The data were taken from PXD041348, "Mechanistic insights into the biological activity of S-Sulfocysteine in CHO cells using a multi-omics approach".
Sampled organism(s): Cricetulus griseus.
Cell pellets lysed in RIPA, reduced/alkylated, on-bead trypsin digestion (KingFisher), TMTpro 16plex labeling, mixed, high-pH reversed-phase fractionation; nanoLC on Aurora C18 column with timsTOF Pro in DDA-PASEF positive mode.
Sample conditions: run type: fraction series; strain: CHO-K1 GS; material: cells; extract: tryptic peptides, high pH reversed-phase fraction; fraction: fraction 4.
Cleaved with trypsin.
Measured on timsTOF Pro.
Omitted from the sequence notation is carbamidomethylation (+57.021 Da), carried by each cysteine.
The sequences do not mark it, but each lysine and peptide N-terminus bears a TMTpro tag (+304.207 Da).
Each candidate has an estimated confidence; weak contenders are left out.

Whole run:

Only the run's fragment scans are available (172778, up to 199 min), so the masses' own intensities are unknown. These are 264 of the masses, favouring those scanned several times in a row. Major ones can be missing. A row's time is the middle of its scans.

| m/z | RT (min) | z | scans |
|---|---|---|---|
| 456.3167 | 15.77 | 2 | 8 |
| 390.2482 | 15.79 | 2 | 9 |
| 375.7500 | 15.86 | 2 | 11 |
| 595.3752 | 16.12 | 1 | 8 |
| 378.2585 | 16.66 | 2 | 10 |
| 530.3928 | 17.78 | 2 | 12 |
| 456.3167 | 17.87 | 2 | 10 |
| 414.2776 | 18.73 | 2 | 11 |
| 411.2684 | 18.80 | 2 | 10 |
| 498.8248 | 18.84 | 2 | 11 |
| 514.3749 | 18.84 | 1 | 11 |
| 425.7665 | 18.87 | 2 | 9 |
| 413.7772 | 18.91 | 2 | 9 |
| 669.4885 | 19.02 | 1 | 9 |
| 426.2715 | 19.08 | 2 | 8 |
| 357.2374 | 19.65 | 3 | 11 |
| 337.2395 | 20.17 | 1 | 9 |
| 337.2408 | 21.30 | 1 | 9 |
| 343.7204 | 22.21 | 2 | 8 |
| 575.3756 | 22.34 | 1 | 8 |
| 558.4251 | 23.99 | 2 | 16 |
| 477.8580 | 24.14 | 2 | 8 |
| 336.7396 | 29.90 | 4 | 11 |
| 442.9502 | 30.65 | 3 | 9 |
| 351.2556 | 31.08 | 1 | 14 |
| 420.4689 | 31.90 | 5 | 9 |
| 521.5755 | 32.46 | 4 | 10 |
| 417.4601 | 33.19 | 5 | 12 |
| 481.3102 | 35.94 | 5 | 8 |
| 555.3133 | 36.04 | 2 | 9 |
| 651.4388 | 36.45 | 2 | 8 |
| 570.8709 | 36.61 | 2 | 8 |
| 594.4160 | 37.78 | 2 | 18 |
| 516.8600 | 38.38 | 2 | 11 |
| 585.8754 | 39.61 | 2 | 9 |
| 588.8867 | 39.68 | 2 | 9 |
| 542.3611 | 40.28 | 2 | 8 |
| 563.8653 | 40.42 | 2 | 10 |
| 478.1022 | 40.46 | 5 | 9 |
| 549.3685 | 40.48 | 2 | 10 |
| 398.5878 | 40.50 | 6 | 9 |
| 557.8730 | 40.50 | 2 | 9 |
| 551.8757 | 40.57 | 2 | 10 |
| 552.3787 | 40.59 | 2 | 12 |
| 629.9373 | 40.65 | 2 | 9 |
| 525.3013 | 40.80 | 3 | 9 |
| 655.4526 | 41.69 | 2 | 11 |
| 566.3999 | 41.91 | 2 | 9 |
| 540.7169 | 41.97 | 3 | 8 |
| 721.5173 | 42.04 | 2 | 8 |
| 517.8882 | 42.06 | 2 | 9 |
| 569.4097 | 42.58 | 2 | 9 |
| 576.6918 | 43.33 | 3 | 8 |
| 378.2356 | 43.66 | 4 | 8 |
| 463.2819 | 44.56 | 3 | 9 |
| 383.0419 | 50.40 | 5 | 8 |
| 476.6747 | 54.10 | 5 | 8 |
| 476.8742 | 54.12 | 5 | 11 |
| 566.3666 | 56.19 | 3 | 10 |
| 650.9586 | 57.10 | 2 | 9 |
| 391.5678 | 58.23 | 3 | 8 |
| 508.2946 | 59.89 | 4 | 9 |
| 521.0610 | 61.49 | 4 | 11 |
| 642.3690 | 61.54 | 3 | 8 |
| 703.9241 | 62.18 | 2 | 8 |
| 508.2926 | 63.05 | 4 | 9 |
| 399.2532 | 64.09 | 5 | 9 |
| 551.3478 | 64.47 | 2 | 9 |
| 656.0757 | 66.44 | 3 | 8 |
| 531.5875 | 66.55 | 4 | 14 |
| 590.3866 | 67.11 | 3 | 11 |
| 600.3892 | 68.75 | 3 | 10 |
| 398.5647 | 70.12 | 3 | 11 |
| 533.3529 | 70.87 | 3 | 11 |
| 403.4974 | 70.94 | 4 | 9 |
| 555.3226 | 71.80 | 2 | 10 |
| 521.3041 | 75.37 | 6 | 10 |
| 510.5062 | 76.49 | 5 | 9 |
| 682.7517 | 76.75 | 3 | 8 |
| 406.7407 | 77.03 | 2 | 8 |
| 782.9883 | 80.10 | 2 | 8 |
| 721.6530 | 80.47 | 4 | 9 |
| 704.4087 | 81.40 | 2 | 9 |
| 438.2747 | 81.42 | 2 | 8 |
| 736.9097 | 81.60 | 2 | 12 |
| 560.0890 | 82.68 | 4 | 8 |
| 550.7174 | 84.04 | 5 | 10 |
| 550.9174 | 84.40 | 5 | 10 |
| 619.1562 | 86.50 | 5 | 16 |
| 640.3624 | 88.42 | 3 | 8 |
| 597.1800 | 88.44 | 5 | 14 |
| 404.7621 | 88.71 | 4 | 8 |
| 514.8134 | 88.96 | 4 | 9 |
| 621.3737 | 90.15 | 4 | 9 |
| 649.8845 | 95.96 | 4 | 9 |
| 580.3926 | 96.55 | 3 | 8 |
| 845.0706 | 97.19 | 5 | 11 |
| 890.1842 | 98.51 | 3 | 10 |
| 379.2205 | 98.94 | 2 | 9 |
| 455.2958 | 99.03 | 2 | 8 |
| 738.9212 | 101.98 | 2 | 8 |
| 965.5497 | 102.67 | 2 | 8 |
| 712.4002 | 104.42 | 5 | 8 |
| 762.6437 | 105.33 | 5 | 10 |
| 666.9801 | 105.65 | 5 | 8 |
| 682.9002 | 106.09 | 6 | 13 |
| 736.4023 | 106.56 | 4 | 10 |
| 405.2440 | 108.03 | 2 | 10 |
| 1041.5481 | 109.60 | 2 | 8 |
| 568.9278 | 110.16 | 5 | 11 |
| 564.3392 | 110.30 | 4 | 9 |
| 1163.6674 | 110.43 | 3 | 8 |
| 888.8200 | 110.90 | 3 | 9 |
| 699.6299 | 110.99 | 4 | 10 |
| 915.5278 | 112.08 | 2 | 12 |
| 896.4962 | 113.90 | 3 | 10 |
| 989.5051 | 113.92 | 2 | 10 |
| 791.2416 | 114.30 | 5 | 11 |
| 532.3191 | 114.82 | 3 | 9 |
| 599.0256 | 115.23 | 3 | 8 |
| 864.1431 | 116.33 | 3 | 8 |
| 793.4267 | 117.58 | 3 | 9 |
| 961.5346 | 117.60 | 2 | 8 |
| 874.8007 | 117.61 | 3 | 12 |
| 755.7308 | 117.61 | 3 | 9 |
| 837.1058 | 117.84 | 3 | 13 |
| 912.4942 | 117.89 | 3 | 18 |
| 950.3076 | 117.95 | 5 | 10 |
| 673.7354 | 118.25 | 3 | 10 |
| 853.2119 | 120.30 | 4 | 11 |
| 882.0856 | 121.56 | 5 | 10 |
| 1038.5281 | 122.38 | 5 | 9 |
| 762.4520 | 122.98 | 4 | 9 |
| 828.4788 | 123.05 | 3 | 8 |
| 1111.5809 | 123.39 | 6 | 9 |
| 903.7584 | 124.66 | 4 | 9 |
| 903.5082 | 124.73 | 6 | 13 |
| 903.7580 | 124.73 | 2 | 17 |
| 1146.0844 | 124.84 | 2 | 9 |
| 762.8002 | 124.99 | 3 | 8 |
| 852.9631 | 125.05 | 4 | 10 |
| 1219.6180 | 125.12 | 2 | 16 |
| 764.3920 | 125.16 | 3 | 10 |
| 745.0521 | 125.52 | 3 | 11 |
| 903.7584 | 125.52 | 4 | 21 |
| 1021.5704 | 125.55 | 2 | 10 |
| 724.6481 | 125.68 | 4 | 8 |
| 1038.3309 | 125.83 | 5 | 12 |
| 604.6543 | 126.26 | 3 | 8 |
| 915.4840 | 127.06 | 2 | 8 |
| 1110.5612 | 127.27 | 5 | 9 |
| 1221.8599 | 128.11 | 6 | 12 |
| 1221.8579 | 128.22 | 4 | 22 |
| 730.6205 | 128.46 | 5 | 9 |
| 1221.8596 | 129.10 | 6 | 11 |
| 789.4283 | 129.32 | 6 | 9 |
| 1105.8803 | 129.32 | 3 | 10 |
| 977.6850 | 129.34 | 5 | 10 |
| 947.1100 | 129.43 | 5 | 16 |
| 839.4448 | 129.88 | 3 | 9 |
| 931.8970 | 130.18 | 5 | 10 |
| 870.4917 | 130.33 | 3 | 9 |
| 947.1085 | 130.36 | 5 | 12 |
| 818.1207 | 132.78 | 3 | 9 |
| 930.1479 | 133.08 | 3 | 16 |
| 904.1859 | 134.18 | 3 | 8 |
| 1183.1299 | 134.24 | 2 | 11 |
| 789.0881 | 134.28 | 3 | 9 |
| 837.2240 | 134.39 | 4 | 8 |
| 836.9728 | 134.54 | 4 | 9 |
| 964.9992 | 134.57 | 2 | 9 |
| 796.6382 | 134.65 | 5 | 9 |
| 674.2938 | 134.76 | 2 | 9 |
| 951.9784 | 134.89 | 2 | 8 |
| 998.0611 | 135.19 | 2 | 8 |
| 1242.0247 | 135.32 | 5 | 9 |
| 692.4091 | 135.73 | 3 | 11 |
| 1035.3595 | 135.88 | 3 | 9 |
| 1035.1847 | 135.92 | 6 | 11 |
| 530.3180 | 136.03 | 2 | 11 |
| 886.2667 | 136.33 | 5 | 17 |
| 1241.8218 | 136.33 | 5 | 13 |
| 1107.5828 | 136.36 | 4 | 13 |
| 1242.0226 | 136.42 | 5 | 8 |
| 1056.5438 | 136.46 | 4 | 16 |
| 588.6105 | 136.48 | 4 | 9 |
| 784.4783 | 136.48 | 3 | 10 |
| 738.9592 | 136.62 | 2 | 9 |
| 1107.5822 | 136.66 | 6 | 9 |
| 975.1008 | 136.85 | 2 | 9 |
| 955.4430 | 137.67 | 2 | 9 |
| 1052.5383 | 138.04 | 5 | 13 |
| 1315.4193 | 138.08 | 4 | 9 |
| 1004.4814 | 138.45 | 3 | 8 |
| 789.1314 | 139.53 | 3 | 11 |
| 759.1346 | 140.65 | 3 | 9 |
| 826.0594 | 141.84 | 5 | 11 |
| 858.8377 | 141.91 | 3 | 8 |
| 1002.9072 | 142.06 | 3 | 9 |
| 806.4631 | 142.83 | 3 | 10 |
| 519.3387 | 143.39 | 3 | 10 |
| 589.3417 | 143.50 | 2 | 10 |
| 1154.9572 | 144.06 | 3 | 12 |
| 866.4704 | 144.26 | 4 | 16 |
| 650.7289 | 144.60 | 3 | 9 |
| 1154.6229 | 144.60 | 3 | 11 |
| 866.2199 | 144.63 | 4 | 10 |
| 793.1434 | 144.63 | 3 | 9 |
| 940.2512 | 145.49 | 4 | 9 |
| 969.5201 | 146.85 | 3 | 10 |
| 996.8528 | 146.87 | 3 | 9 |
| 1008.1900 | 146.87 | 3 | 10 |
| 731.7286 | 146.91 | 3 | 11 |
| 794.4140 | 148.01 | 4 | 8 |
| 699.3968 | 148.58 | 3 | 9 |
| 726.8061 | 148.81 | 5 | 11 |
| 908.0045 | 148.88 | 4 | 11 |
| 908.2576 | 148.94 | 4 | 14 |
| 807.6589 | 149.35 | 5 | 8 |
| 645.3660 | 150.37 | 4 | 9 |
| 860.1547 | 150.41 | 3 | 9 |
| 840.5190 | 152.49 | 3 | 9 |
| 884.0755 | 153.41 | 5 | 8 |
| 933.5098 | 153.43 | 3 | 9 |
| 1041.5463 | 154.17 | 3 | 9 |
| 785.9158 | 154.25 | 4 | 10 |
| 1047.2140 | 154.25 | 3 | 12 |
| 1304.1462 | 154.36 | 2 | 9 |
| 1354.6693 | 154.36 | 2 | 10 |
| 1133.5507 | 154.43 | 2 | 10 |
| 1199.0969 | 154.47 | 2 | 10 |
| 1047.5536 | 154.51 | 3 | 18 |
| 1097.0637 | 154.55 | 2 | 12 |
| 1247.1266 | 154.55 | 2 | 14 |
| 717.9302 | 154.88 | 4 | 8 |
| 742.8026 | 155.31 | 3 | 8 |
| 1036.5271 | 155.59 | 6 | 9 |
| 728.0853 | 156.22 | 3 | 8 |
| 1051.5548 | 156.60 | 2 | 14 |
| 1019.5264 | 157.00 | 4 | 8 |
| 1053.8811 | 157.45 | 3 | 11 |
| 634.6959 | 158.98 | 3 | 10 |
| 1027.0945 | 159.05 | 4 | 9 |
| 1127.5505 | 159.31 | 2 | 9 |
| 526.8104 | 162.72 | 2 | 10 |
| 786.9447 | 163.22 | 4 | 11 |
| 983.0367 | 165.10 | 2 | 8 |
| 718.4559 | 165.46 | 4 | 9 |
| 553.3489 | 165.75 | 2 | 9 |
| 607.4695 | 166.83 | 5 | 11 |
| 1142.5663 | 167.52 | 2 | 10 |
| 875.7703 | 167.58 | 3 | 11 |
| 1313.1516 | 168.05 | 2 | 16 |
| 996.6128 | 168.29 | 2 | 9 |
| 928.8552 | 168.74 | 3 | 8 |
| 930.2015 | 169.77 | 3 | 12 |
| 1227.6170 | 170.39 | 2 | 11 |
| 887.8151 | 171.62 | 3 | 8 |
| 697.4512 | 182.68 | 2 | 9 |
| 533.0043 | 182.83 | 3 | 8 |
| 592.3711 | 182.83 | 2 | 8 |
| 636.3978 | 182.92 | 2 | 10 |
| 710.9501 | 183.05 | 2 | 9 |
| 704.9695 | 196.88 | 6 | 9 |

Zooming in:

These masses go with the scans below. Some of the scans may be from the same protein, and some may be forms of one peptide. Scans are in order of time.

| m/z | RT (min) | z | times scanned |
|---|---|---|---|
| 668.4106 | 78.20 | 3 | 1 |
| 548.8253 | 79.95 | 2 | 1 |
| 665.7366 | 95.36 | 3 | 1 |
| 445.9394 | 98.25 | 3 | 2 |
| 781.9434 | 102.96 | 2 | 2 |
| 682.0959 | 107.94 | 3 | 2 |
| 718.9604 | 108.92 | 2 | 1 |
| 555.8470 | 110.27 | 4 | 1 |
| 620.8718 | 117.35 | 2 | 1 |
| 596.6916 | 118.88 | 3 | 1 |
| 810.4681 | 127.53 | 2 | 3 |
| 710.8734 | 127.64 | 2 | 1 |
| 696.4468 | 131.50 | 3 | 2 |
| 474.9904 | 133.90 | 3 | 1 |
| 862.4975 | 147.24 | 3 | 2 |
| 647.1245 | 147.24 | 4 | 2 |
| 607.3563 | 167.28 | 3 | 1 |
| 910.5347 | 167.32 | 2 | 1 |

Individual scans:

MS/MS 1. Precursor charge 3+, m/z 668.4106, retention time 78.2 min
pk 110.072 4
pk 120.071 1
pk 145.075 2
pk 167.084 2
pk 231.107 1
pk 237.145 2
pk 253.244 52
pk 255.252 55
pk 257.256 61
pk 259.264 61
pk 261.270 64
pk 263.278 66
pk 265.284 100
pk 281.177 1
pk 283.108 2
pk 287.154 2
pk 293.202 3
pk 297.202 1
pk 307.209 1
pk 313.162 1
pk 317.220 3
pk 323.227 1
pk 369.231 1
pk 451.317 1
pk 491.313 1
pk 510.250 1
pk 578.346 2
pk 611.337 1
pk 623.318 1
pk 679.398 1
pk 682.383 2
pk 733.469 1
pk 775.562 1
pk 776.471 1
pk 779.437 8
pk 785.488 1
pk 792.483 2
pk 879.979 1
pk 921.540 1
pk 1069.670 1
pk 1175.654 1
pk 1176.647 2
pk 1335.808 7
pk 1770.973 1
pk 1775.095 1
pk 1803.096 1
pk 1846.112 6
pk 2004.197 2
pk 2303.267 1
Assignments: y1 451.32; y3 682.38; y4 779.44; b2 491.31; b3 578.35; b4 679.40; b5 792.48
Best candidate: SVSTLKPCAK [probable, 90%]
Protein: Protein MON2 homolog (Mon2, A0A8C2M3H0)

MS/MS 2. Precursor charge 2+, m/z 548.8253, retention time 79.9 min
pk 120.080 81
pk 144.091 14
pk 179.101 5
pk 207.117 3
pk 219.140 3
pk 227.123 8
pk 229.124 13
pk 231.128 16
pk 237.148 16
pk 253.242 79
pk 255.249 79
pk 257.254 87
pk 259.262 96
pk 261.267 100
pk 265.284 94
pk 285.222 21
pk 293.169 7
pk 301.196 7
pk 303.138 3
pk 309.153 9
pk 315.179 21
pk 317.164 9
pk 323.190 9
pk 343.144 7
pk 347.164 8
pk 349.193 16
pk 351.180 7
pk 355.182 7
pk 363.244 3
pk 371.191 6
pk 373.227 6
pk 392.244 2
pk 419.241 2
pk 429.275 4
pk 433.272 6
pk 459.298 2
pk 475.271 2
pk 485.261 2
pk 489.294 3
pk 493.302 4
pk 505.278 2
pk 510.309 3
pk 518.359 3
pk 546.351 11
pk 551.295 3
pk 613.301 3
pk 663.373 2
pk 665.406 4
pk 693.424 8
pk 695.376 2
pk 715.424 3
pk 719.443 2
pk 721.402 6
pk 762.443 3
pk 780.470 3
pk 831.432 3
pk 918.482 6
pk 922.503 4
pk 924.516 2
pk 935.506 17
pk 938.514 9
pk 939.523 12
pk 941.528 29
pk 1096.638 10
Assignments: y5 551.30; y7 721.40; b2 433.27; b3 546.35; b4 693.42; b5 780.47; b5-H2O 762.44; a3 518.36; parent 1096.64; immonium F 120.08
Best candidate: AGLFSAAR [uncertain, 60%] or something unlisted [uncertain, 40%]
Protein: Vitamin K-dependent protein S (Pros1, A0A8C2LN33), if the peptide is right

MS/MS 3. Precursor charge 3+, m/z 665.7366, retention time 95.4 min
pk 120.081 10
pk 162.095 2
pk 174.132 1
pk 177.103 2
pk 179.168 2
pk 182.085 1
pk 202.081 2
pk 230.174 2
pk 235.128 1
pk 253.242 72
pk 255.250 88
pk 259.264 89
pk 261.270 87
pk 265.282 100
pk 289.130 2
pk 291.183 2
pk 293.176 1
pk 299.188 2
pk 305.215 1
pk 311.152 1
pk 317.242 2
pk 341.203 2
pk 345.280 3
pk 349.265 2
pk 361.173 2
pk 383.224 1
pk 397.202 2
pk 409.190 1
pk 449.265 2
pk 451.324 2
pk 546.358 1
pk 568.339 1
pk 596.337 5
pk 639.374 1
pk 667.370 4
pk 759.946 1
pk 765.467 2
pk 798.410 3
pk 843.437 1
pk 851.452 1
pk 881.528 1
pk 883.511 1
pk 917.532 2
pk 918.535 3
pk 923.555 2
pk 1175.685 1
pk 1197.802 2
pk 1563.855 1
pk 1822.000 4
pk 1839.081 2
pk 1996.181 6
Assignments: y1 451.32; y5 1197.80; b2 449.27; b3 596.34; b4 667.37; b5 798.41; y8-NH3++ 765.47; a3 568.34; a4 639.37; immonium F 120.08; intact tag 305.22
Best candidate: SGFAMLSNKK [probable, 90%]
Protein: Vitamin K-dependent protein S (Pros1, A0A8C2LN33)

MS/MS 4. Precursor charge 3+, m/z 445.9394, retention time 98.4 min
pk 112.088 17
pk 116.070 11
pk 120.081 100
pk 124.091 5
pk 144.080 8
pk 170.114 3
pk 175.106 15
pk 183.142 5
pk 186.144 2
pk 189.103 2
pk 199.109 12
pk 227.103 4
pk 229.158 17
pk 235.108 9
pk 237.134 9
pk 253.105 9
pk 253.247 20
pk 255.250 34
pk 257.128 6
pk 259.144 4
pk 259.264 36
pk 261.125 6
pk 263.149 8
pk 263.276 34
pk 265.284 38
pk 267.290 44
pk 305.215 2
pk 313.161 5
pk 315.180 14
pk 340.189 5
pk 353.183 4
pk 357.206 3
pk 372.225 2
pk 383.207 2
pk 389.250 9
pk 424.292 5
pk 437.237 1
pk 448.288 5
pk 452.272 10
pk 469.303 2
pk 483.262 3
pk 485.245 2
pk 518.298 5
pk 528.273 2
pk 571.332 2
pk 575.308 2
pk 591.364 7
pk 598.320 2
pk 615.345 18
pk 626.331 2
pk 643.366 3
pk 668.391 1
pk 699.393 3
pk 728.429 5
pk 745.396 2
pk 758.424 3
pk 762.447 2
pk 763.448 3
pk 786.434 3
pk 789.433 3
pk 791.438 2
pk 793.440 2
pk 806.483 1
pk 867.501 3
Assignments: y3 389.25; y4 518.30; y5 615.35; y6 728.43; y2-NH3 259.14; y3-NH3 372.23; y5-NH3 598.32; y7-NH3 867.50; b2-NH3 591.36; a1 424.29; int(LPE) 340.19; immonium R-NH3 112.09; immonium F 120.08; intact tag 305.22
Best candidate: FRLPEITR [favoured, 80%] or something unlisted [outside chance, 20%]
Protein: Vitamin K-dependent protein S (Pros1, A0A8C2LN33), if the peptide is right

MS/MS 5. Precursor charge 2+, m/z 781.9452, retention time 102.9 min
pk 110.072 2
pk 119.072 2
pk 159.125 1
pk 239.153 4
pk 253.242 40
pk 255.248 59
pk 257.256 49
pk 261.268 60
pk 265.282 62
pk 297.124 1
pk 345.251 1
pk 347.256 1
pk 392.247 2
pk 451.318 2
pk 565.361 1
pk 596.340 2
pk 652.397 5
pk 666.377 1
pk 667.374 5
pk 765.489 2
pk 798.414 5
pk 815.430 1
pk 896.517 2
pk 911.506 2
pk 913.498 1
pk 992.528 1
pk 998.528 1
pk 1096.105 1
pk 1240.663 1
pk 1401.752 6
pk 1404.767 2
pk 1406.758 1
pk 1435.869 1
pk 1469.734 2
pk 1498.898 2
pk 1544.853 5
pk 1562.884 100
Against scan 3, this peptide measures about 432.31 Da lighter. Recurring here: scan 3's b3, b4, b5 and y1. Moved by the same mass: that scan's y5 to 765.49 (y4 here).
Assignments: y1 451.32; y2 565.36; y3 652.40; y4 765.49; y5 896.52; b1 392.25; b3 596.34; b4 667.37; b5 798.41; b6 911.51; b7 998.53; parent 1562.88
Best candidate: SGFAMLSNK [probable, 90%]
Protein: Vitamin K-dependent protein S (Pros1, A0A8C2LN33)

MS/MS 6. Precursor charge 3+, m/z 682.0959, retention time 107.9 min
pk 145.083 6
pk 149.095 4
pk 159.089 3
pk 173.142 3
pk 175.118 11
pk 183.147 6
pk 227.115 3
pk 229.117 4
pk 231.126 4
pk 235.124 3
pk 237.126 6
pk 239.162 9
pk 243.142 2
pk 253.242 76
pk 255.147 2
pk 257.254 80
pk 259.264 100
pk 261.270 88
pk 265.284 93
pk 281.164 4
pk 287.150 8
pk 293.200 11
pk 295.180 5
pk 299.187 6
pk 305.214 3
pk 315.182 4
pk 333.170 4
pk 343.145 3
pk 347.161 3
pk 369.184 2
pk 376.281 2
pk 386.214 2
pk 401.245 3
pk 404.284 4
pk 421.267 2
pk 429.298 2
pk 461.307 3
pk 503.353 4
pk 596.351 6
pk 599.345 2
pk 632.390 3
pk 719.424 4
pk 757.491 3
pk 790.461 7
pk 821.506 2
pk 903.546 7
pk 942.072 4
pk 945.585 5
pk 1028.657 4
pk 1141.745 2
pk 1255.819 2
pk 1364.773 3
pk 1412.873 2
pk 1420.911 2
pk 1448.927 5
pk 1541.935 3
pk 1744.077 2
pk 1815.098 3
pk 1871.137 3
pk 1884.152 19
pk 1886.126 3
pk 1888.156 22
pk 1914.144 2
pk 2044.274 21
Assignments: y1 175.12; y3 386.21; y5 596.35; y6 1028.66; y7 1141.75; y10 1412.87; y11 1541.94; b1 404.28; b2 503.35; b3 632.39; b4 719.42; b5 790.46; b6 903.55; b8 1448.93; y2-NH3 255.15; y3-NH3 369.18; a1 376.28; parent 2044.27; intact tag 305.21
Best candidate: VVESALIKPINPR [probable, 90%]
Protein: Vitamin K-dependent protein S (Pros1, A0A8C2LN33)

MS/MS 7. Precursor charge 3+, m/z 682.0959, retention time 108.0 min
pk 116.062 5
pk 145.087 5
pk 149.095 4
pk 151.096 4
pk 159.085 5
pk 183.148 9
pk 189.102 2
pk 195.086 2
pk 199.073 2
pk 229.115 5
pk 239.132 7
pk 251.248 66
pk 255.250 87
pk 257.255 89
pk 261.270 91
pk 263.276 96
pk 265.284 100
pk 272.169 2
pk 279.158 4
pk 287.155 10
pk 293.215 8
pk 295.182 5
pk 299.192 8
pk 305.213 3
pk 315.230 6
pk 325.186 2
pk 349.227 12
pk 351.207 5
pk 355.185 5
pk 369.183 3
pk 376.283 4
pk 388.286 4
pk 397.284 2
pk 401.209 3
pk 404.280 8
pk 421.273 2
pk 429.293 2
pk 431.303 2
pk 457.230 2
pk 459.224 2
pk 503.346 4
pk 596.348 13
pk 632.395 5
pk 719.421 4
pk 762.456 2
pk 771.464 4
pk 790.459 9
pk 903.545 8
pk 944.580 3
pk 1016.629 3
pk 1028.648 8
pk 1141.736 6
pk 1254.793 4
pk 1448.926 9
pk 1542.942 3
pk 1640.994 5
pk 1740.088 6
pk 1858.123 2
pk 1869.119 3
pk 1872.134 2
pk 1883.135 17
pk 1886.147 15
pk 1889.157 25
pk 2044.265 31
Same precursor as scan 6 and at about the same time. Recurring here: that scan's b3, b4, b5, b6, b8, y5, y6 and y7.
Assignments: y2 272.17; y5 596.35; y6 1028.65; y7 1141.74; y11++ 771.46; y12 1640.99; b1 404.28; b2 503.35; b3 632.40; b4 719.42; b5 790.46; b6 903.55; b7 1016.63; b8 1448.93; y3-NH3 369.18; y11-H2O++ 762.46; a1 376.28; parent 2044.27; intact tag 305.21
Best candidate: VVESALIKPINPR [probable, 90%]
Protein: Vitamin K-dependent protein S (Pros1, A0A8C2LN33)

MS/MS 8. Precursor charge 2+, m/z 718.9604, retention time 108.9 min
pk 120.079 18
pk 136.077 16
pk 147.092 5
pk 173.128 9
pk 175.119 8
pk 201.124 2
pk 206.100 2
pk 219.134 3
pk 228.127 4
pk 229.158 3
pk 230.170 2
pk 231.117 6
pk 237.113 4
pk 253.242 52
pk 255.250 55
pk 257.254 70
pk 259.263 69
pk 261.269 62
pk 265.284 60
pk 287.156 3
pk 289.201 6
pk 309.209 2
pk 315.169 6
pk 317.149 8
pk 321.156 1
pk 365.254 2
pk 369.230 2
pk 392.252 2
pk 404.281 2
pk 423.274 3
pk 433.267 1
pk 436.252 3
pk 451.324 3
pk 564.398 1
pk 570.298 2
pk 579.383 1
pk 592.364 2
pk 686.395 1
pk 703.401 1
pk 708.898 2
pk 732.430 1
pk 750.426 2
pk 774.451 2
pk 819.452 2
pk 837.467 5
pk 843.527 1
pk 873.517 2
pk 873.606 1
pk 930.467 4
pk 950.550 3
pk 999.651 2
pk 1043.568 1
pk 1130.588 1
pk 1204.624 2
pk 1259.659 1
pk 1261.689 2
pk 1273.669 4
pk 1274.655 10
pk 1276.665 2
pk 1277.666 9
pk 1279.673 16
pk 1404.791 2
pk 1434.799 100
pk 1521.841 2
Assignments: y1 451.32; y2 564.40; y5 873.61; b1 404.28; b4 774.45; b5 873.52
Best candidate: VCPLVIK [probable, 90%]
Protein: Protein MON2 homolog (Mon2, A0A8C2M3H0)
Probably co-isolated: SLSASSLFYR [z=2] - y1 175.12; b3 592.36; b5 750.43; b6 837.47; y8 930.47; b7 950.55

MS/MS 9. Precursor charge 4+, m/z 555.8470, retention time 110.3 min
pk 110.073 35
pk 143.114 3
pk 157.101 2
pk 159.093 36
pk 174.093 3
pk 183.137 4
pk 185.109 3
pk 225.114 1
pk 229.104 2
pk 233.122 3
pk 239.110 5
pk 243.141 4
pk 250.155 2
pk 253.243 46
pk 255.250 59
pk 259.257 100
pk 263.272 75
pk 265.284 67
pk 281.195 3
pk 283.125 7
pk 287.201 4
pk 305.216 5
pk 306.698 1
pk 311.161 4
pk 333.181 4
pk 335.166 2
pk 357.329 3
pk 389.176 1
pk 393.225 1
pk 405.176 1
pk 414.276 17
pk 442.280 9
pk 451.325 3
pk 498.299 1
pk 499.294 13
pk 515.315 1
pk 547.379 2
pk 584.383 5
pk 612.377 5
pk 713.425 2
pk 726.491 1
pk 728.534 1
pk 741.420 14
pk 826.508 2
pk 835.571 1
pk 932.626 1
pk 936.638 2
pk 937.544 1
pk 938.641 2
Assignments: y1 451.33; y4++ 547.38; b1 442.28; b2 499.29; b2++ 250.16; b3 612.38; b3++ 306.70; b4 741.42; a1 414.28; a3 584.38; a4 713.43; immonium H 110.07; immonium W 159.09; intact tag 305.22
Best candidate: HGLELWSPLKK [secure, 98%]
Protein: Vitamin K-dependent protein S (Pros1, A0A8C2LN33)

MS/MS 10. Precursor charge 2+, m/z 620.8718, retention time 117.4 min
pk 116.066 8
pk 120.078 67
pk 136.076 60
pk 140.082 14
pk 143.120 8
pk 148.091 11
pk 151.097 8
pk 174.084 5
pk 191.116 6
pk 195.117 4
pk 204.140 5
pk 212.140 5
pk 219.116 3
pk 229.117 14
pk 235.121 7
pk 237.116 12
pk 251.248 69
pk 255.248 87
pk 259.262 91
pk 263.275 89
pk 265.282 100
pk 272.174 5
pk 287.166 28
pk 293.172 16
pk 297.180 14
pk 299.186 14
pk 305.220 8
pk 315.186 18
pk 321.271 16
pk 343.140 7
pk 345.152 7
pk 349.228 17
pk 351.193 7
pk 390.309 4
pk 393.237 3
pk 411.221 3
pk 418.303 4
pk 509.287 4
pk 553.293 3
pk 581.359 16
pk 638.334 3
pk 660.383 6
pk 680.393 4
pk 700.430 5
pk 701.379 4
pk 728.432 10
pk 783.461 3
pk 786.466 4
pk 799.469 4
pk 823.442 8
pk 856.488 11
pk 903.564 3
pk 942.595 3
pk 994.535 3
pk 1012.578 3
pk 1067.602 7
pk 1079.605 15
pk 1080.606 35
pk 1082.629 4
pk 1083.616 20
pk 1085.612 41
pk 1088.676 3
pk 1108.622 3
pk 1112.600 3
Assignments: y2 272.17; y6 660.38; y7 823.44; b1 418.30; b2 581.36; b3 728.43; b4 799.47; b5 856.49; a1 390.31; a3 700.43; immonium F 120.08; immonium Y 136.08
Best candidate: IYFAGLPR [secure, 99%]
Protein: Vitamin K-dependent protein S (Pros1, A0A8C2LN33)

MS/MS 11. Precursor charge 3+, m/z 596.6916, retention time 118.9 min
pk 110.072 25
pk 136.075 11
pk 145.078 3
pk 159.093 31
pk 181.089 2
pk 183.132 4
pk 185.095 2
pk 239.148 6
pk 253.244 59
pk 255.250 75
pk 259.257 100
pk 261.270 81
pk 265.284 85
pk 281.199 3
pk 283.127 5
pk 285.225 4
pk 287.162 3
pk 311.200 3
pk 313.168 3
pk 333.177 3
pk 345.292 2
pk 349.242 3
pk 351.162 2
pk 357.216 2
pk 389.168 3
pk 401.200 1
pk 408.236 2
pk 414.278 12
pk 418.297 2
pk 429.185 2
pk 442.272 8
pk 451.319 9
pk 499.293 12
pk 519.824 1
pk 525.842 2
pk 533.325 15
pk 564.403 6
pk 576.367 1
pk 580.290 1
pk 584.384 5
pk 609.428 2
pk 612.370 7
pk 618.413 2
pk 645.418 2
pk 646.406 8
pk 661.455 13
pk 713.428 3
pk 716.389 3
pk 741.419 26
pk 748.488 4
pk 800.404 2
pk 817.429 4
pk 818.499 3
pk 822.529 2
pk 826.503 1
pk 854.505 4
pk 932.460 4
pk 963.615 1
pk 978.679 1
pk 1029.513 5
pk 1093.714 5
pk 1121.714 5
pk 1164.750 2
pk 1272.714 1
Against scan 9, the neutral mass is about 432.31 Da lighter. The peaks in common include that scan's b1, b2, b4 and y1.
Assignments: y1 451.32; y2 564.40; y3 661.46; y4 748.49; b1 442.27; b2 499.29; b4 741.42; b5 854.51; a1 414.28; a3 584.38; a4 713.43; a5 826.50; immonium H 110.07; immonium W 159.09
Best candidate: HGLELWSPLK [secure, 99%]
Protein: Vitamin K-dependent protein S (Pros1, A0A8C2LN33)

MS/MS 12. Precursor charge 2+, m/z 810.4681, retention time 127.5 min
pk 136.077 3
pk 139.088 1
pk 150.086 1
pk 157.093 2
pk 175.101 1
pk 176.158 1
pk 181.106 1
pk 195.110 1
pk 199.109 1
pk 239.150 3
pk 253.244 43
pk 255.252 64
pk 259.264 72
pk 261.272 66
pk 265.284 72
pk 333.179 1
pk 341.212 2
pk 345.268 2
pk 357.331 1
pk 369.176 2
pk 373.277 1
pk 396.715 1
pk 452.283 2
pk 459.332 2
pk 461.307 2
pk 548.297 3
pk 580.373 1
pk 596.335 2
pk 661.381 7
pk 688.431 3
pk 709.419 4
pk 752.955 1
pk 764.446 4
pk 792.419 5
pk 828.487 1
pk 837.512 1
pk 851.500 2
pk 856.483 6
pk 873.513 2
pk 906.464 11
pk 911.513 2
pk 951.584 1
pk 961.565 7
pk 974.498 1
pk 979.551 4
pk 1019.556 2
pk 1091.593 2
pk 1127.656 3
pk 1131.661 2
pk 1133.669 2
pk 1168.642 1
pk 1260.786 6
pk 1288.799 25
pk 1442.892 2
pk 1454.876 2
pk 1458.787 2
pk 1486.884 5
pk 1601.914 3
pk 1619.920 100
Assignments: y4 764.45; y5 911.51; y8 1168.64; b1 452.28; b3 596.34; b4 709.42; b5 856.48; b6 1288.80; b8 1486.88; a5 828.49; a6 1260.79; parent 1619.92
Best candidate: FGSLFKPTD [probable, 85%] or something unlisted [outside chance, 15%]
Protein: Vitamin K-dependent protein S (Pros1, A0A8C2LN33)

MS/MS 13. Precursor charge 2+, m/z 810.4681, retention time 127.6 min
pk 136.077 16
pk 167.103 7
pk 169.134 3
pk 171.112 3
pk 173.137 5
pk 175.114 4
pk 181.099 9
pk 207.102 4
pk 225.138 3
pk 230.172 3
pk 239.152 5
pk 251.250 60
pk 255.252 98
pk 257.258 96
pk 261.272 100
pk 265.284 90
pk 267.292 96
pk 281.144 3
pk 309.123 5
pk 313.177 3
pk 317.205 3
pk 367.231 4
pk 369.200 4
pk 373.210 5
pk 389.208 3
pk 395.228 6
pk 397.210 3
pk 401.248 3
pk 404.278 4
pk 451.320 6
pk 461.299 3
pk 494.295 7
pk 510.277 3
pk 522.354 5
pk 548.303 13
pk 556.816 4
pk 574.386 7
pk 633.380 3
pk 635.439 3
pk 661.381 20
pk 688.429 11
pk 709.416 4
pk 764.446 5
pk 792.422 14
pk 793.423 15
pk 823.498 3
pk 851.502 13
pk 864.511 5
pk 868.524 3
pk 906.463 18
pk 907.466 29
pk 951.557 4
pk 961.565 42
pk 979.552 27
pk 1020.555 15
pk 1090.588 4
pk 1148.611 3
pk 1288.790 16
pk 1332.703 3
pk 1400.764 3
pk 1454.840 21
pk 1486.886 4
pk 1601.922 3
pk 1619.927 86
Assignments: y4 764.45; b4 709.42; b6 1288.79; b8 1486.89; parent 1619.93
Best candidate: FGSLFKPTD [uncertain, 45%] or something unlisted [uncertain, 55%]
Protein: Vitamin K-dependent protein S (Pros1, A0A8C2LN33), if the peptide is right

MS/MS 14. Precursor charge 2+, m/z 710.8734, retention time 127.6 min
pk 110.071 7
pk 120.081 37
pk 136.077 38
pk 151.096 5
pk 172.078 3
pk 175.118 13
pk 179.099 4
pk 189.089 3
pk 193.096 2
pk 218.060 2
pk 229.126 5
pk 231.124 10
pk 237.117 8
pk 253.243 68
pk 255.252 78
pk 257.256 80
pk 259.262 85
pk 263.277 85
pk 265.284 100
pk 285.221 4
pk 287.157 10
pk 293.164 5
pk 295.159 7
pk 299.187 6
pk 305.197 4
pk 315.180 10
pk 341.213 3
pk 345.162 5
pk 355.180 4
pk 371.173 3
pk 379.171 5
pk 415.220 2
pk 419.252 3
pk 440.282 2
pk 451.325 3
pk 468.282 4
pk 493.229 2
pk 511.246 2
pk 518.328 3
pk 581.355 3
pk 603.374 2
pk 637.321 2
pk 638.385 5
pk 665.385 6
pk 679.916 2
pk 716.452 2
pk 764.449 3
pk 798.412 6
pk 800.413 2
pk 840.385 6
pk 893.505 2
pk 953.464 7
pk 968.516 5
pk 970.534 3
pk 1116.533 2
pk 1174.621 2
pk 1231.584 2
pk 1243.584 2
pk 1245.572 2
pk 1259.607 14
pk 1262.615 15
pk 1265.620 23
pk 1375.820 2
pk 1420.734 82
Assignments: y1 175.12; y7 840.39; y8 953.46; b1 468.28; b2 581.36; b3 638.39; b4 798.41; b6 968.52; y4-NH3 493.23; a1 440.28; parent 1420.73; immonium F 120.08; immonium Y 136.08
Best candidate: YLGCLGMFR [probable, 90%]
Protein: Vitamin K-dependent protein S (Pros1, A0A8C2LN33)

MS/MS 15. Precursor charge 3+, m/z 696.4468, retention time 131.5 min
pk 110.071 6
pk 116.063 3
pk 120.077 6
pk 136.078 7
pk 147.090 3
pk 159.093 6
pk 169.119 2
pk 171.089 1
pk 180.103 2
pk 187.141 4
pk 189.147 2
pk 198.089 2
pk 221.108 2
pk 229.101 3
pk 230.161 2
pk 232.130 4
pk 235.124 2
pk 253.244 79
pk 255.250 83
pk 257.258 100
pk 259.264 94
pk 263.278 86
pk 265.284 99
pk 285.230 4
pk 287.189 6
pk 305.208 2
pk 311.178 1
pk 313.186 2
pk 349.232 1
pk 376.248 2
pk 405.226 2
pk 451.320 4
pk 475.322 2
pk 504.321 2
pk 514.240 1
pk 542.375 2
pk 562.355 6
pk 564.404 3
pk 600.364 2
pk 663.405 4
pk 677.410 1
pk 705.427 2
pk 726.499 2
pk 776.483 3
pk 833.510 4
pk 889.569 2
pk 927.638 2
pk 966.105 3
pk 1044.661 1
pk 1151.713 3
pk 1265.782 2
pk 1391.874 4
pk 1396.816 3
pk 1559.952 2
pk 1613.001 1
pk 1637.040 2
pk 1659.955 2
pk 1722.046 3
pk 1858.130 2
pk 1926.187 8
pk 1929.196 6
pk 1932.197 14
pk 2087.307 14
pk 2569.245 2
Assignments: y1 451.32; y4++ 542.38; y9 1613.00; b1 376.25; b2 475.32; b3 562.36; b4 663.41; b5 776.48; b6 889.57; b10 1637.04
Best candidate: AVSTLIDSLKK [probable, 90%]
Protein: Protein MON2 homolog (Mon2, A0A8C2M3H0)

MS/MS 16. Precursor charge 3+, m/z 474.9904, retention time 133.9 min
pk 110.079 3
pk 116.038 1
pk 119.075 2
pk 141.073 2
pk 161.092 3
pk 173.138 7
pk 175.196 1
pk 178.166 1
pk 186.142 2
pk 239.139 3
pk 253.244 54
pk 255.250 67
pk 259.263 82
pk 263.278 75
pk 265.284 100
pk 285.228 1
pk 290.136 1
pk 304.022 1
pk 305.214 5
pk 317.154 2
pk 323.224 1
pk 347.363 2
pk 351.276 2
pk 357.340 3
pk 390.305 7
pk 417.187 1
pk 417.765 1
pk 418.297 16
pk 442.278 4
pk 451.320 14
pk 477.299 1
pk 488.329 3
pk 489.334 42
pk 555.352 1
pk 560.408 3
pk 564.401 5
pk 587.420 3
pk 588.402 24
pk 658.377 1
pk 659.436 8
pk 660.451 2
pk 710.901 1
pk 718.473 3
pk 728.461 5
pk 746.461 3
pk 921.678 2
Assignments: y1 451.32; y2 564.40; b1 418.30; b2 489.33; b3 588.40; b4 659.44; y3-NH3 660.45; b5-H2O 728.46; a1 390.31; a3 560.41; intact tag 305.21
Best candidate: LAVASLLK [secure, 98%]
Protein: Protein MON2 homolog (Mon2, A0A8C2M3H0)

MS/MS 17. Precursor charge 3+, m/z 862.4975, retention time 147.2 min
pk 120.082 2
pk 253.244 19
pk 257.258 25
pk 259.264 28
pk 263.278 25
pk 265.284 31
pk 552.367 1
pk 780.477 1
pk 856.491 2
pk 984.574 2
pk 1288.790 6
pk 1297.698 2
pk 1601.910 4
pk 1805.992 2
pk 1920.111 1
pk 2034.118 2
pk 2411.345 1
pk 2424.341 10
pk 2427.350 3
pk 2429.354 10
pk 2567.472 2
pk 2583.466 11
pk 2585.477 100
Assignments: y2 552.37; y4 780.48; y6 984.57; y9 1297.70; b5 856.49; b6 1288.79; b9 1601.91; b11 1805.99; b13 2034.12; parent 2585.48; immonium F 120.08
Best candidate: FGSLFKPTDGFLDTK [probable, 90%]
Protein: Vitamin K-dependent protein S (Pros1, A0A8C2LN33)

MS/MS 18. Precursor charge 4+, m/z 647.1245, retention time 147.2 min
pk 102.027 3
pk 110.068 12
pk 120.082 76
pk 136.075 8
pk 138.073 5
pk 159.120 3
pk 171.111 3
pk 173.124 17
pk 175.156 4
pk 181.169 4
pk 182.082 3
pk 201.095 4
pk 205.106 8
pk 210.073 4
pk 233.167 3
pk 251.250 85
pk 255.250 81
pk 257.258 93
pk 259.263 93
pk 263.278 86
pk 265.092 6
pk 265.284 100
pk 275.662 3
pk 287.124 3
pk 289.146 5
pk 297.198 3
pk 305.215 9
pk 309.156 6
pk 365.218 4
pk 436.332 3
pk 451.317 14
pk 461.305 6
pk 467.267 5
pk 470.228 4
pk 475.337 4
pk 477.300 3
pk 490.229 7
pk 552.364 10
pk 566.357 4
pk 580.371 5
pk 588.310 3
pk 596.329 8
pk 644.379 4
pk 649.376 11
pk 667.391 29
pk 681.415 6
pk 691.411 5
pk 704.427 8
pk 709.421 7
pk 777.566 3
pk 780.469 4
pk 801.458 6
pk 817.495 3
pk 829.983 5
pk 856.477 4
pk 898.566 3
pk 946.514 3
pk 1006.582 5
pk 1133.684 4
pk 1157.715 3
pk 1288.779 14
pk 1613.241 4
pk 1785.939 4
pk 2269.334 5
Same neutral mass as scan 17, in a different charge state and at about the same time. Recurring here: scan 17's b5, b6, y2 and y4.
Assignments: y1 451.32; y2 552.36; y3 667.39; y4 780.47; b3 596.33; b4 709.42; b5 856.48; b6 1288.78; b9++ 801.46; b10++ 829.98; y3-H2O 649.38; b4-H2O 691.41; immonium F 120.08; intact tag 305.22
Best candidate: FGSLFKPTDGFLDTK [secure, 99%]
Protein: Vitamin K-dependent protein S (Pros1, A0A8C2LN33)

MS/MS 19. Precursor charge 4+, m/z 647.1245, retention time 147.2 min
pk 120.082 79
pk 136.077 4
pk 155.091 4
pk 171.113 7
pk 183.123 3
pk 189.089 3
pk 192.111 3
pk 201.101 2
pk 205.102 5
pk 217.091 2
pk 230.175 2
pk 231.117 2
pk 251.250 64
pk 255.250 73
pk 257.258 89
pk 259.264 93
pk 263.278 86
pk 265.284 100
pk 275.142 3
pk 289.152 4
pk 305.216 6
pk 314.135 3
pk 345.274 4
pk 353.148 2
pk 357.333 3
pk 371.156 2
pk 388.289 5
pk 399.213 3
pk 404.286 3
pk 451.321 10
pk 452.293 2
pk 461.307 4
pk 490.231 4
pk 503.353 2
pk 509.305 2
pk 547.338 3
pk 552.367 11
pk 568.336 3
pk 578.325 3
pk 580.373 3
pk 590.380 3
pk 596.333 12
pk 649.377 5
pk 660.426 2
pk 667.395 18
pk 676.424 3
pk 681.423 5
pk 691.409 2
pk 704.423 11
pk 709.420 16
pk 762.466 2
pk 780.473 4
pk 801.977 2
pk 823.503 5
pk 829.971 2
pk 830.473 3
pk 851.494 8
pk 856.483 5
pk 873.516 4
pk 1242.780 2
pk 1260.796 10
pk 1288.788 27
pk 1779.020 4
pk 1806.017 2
Same precursor as scan 18 and at about the same time. Shared peaks include that scan's b4, b5, b6, b10++, y1, y2, y3 and y4.
Assignments: y1 451.32; y2 552.37; y3 667.40; y4 780.47; b2 509.31; b3 596.33; b4 709.42; b5 856.48; b6 1288.79; b10++ 829.97; b11 1806.02; y3-H2O 649.38; y4-H2O 762.47; b3-H2O 578.33; b4-H2O 691.41; a3 568.34; a4 681.42; a6 1260.80; int(PTD) 314.14; int(PTDG) 371.16; immonium F 120.08; intact tag 305.22
Best candidate: FGSLFKPTDGFLDTK [secure, 99%]
Protein: Vitamin K-dependent protein S (Pros1, A0A8C2LN33)

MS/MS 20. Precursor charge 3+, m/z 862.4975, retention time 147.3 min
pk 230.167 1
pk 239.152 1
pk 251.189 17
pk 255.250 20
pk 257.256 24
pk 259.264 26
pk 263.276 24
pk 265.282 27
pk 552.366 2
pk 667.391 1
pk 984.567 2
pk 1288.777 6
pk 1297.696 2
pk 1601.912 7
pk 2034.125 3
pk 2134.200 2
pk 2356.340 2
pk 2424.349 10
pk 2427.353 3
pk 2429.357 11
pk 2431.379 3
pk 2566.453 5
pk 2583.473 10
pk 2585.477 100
Same precursor as scan 17 and at about the same time. Recurring here: that scan's b6, b9, b13, y2, y6 and y9.
Assignments: y2 552.37; y3 667.39; y6 984.57; y9 1297.70; y14 2134.20; b6 1288.78; b9 1601.91; b13 2034.13; parent 2585.48
Best candidate: FGSLFKPTDGFLDTK [probable, 90%]
Protein: Vitamin K-dependent protein S (Pros1, A0A8C2LN33)

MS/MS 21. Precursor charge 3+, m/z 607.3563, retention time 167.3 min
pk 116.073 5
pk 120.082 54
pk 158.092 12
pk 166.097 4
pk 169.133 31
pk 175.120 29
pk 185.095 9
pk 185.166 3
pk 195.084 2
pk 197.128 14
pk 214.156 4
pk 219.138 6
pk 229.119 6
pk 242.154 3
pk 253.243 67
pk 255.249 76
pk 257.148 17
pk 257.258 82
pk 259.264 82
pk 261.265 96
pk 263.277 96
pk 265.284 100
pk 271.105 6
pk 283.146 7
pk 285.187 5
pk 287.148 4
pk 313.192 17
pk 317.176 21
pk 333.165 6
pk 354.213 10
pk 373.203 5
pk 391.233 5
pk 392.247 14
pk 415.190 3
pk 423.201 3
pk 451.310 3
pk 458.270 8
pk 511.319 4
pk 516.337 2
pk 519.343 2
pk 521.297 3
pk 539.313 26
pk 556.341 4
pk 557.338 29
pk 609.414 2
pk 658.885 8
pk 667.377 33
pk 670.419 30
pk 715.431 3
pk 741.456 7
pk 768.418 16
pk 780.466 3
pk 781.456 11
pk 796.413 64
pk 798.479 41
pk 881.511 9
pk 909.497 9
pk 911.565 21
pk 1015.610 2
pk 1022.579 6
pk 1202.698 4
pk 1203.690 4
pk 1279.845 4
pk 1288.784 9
Assignments: y1 175.12; y4 458.27; y5 557.34; y6 670.42; y7 798.48; y8 911.57; b1 392.25; b2 539.31; b3 667.38; b4 796.41; b5 909.50; b6 1022.58; y1-NH3 158.09; y3-NH3 354.21; y7-H2O 780.47; y7-NH3 781.46; y7-NH3++ 391.23; b2-H2O 521.30; a2 511.32; a4 768.42; immonium F 120.08
Best candidate: SFQEILQIVSPVR [secure, 99%]
Protein: Protein MON2 homolog (Mon2, A0A8C2M3H0)

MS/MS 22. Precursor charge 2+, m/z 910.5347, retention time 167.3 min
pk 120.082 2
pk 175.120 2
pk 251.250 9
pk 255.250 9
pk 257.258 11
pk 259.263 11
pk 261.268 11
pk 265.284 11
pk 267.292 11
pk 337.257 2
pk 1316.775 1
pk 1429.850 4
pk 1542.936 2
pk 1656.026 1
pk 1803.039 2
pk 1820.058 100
Assignments: y1 175.12; parent 1820.06; immonium F 120.08
Best candidate: SFQEILQIVSPVR [uncertain, 60%] or something unlisted [uncertain, 40%]
Protein: Protein MON2 homolog (Mon2, A0A8C2M3H0), if the peptide is right

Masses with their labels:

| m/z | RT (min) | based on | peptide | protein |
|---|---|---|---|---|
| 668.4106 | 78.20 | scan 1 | SVSTLKPCAK | Mon2 |
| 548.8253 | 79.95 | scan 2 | AGLFSAAR (uncertain) | Pros1, if the peptide is right |
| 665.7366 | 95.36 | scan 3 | SGFAMLSNKK | Pros1 |
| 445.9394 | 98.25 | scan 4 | FRLPEITR (uncertain) | Pros1, if the peptide is right |
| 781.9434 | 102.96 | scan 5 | SGFAMLSNK | Pros1 |
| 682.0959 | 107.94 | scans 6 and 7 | VVESALIKPINPR | Pros1 |
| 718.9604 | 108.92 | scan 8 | VCPLVIK | Mon2 |
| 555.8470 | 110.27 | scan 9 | HGLELWSPLKK | Pros1 |
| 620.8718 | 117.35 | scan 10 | IYFAGLPR | Pros1 |
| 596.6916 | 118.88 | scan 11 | HGLELWSPLK | Pros1 |
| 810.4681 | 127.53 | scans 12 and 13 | FGSLFKPTD | Pros1 |
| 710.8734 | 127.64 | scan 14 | YLGCLGMFR | Pros1 |
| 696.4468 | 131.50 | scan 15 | AVSTLIDSLKK | Mon2 |
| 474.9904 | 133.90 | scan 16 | LAVASLLK | Mon2 |
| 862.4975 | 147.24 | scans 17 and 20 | FGSLFKPTDGFLDTK | Pros1 |
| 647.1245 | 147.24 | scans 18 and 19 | FGSLFKPTDGFLDTK | Pros1 |
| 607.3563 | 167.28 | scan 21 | SFQEILQIVSPVR | Mon2 |
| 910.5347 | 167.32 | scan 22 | SFQEILQIVSPVR (uncertain) | Mon2, if the peptide is right |

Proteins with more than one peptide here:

- Scans 1, 8, 15, 16 and 21: 5 peptides of Protein MON2 homolog (Mon2, A0A8C2M3H0). These scans cover residues 204-213, 274-280, 1166-1178, 1460-1467 and 1647-1657 of its 1716 residues. Scan 22 may belong here too.
- Scans 3, 5, 6, 7, 9, 10, 11, 12, 14, 17, 18, 19 and 20: 9 peptides of Vitamin K-dependent protein S (Pros1, A0A8C2LN33). These scans cover residues 85-93, 188-197, 410-445 and 581-591 of its 675 residues. Scans 2, 4 and 13 may belong here too.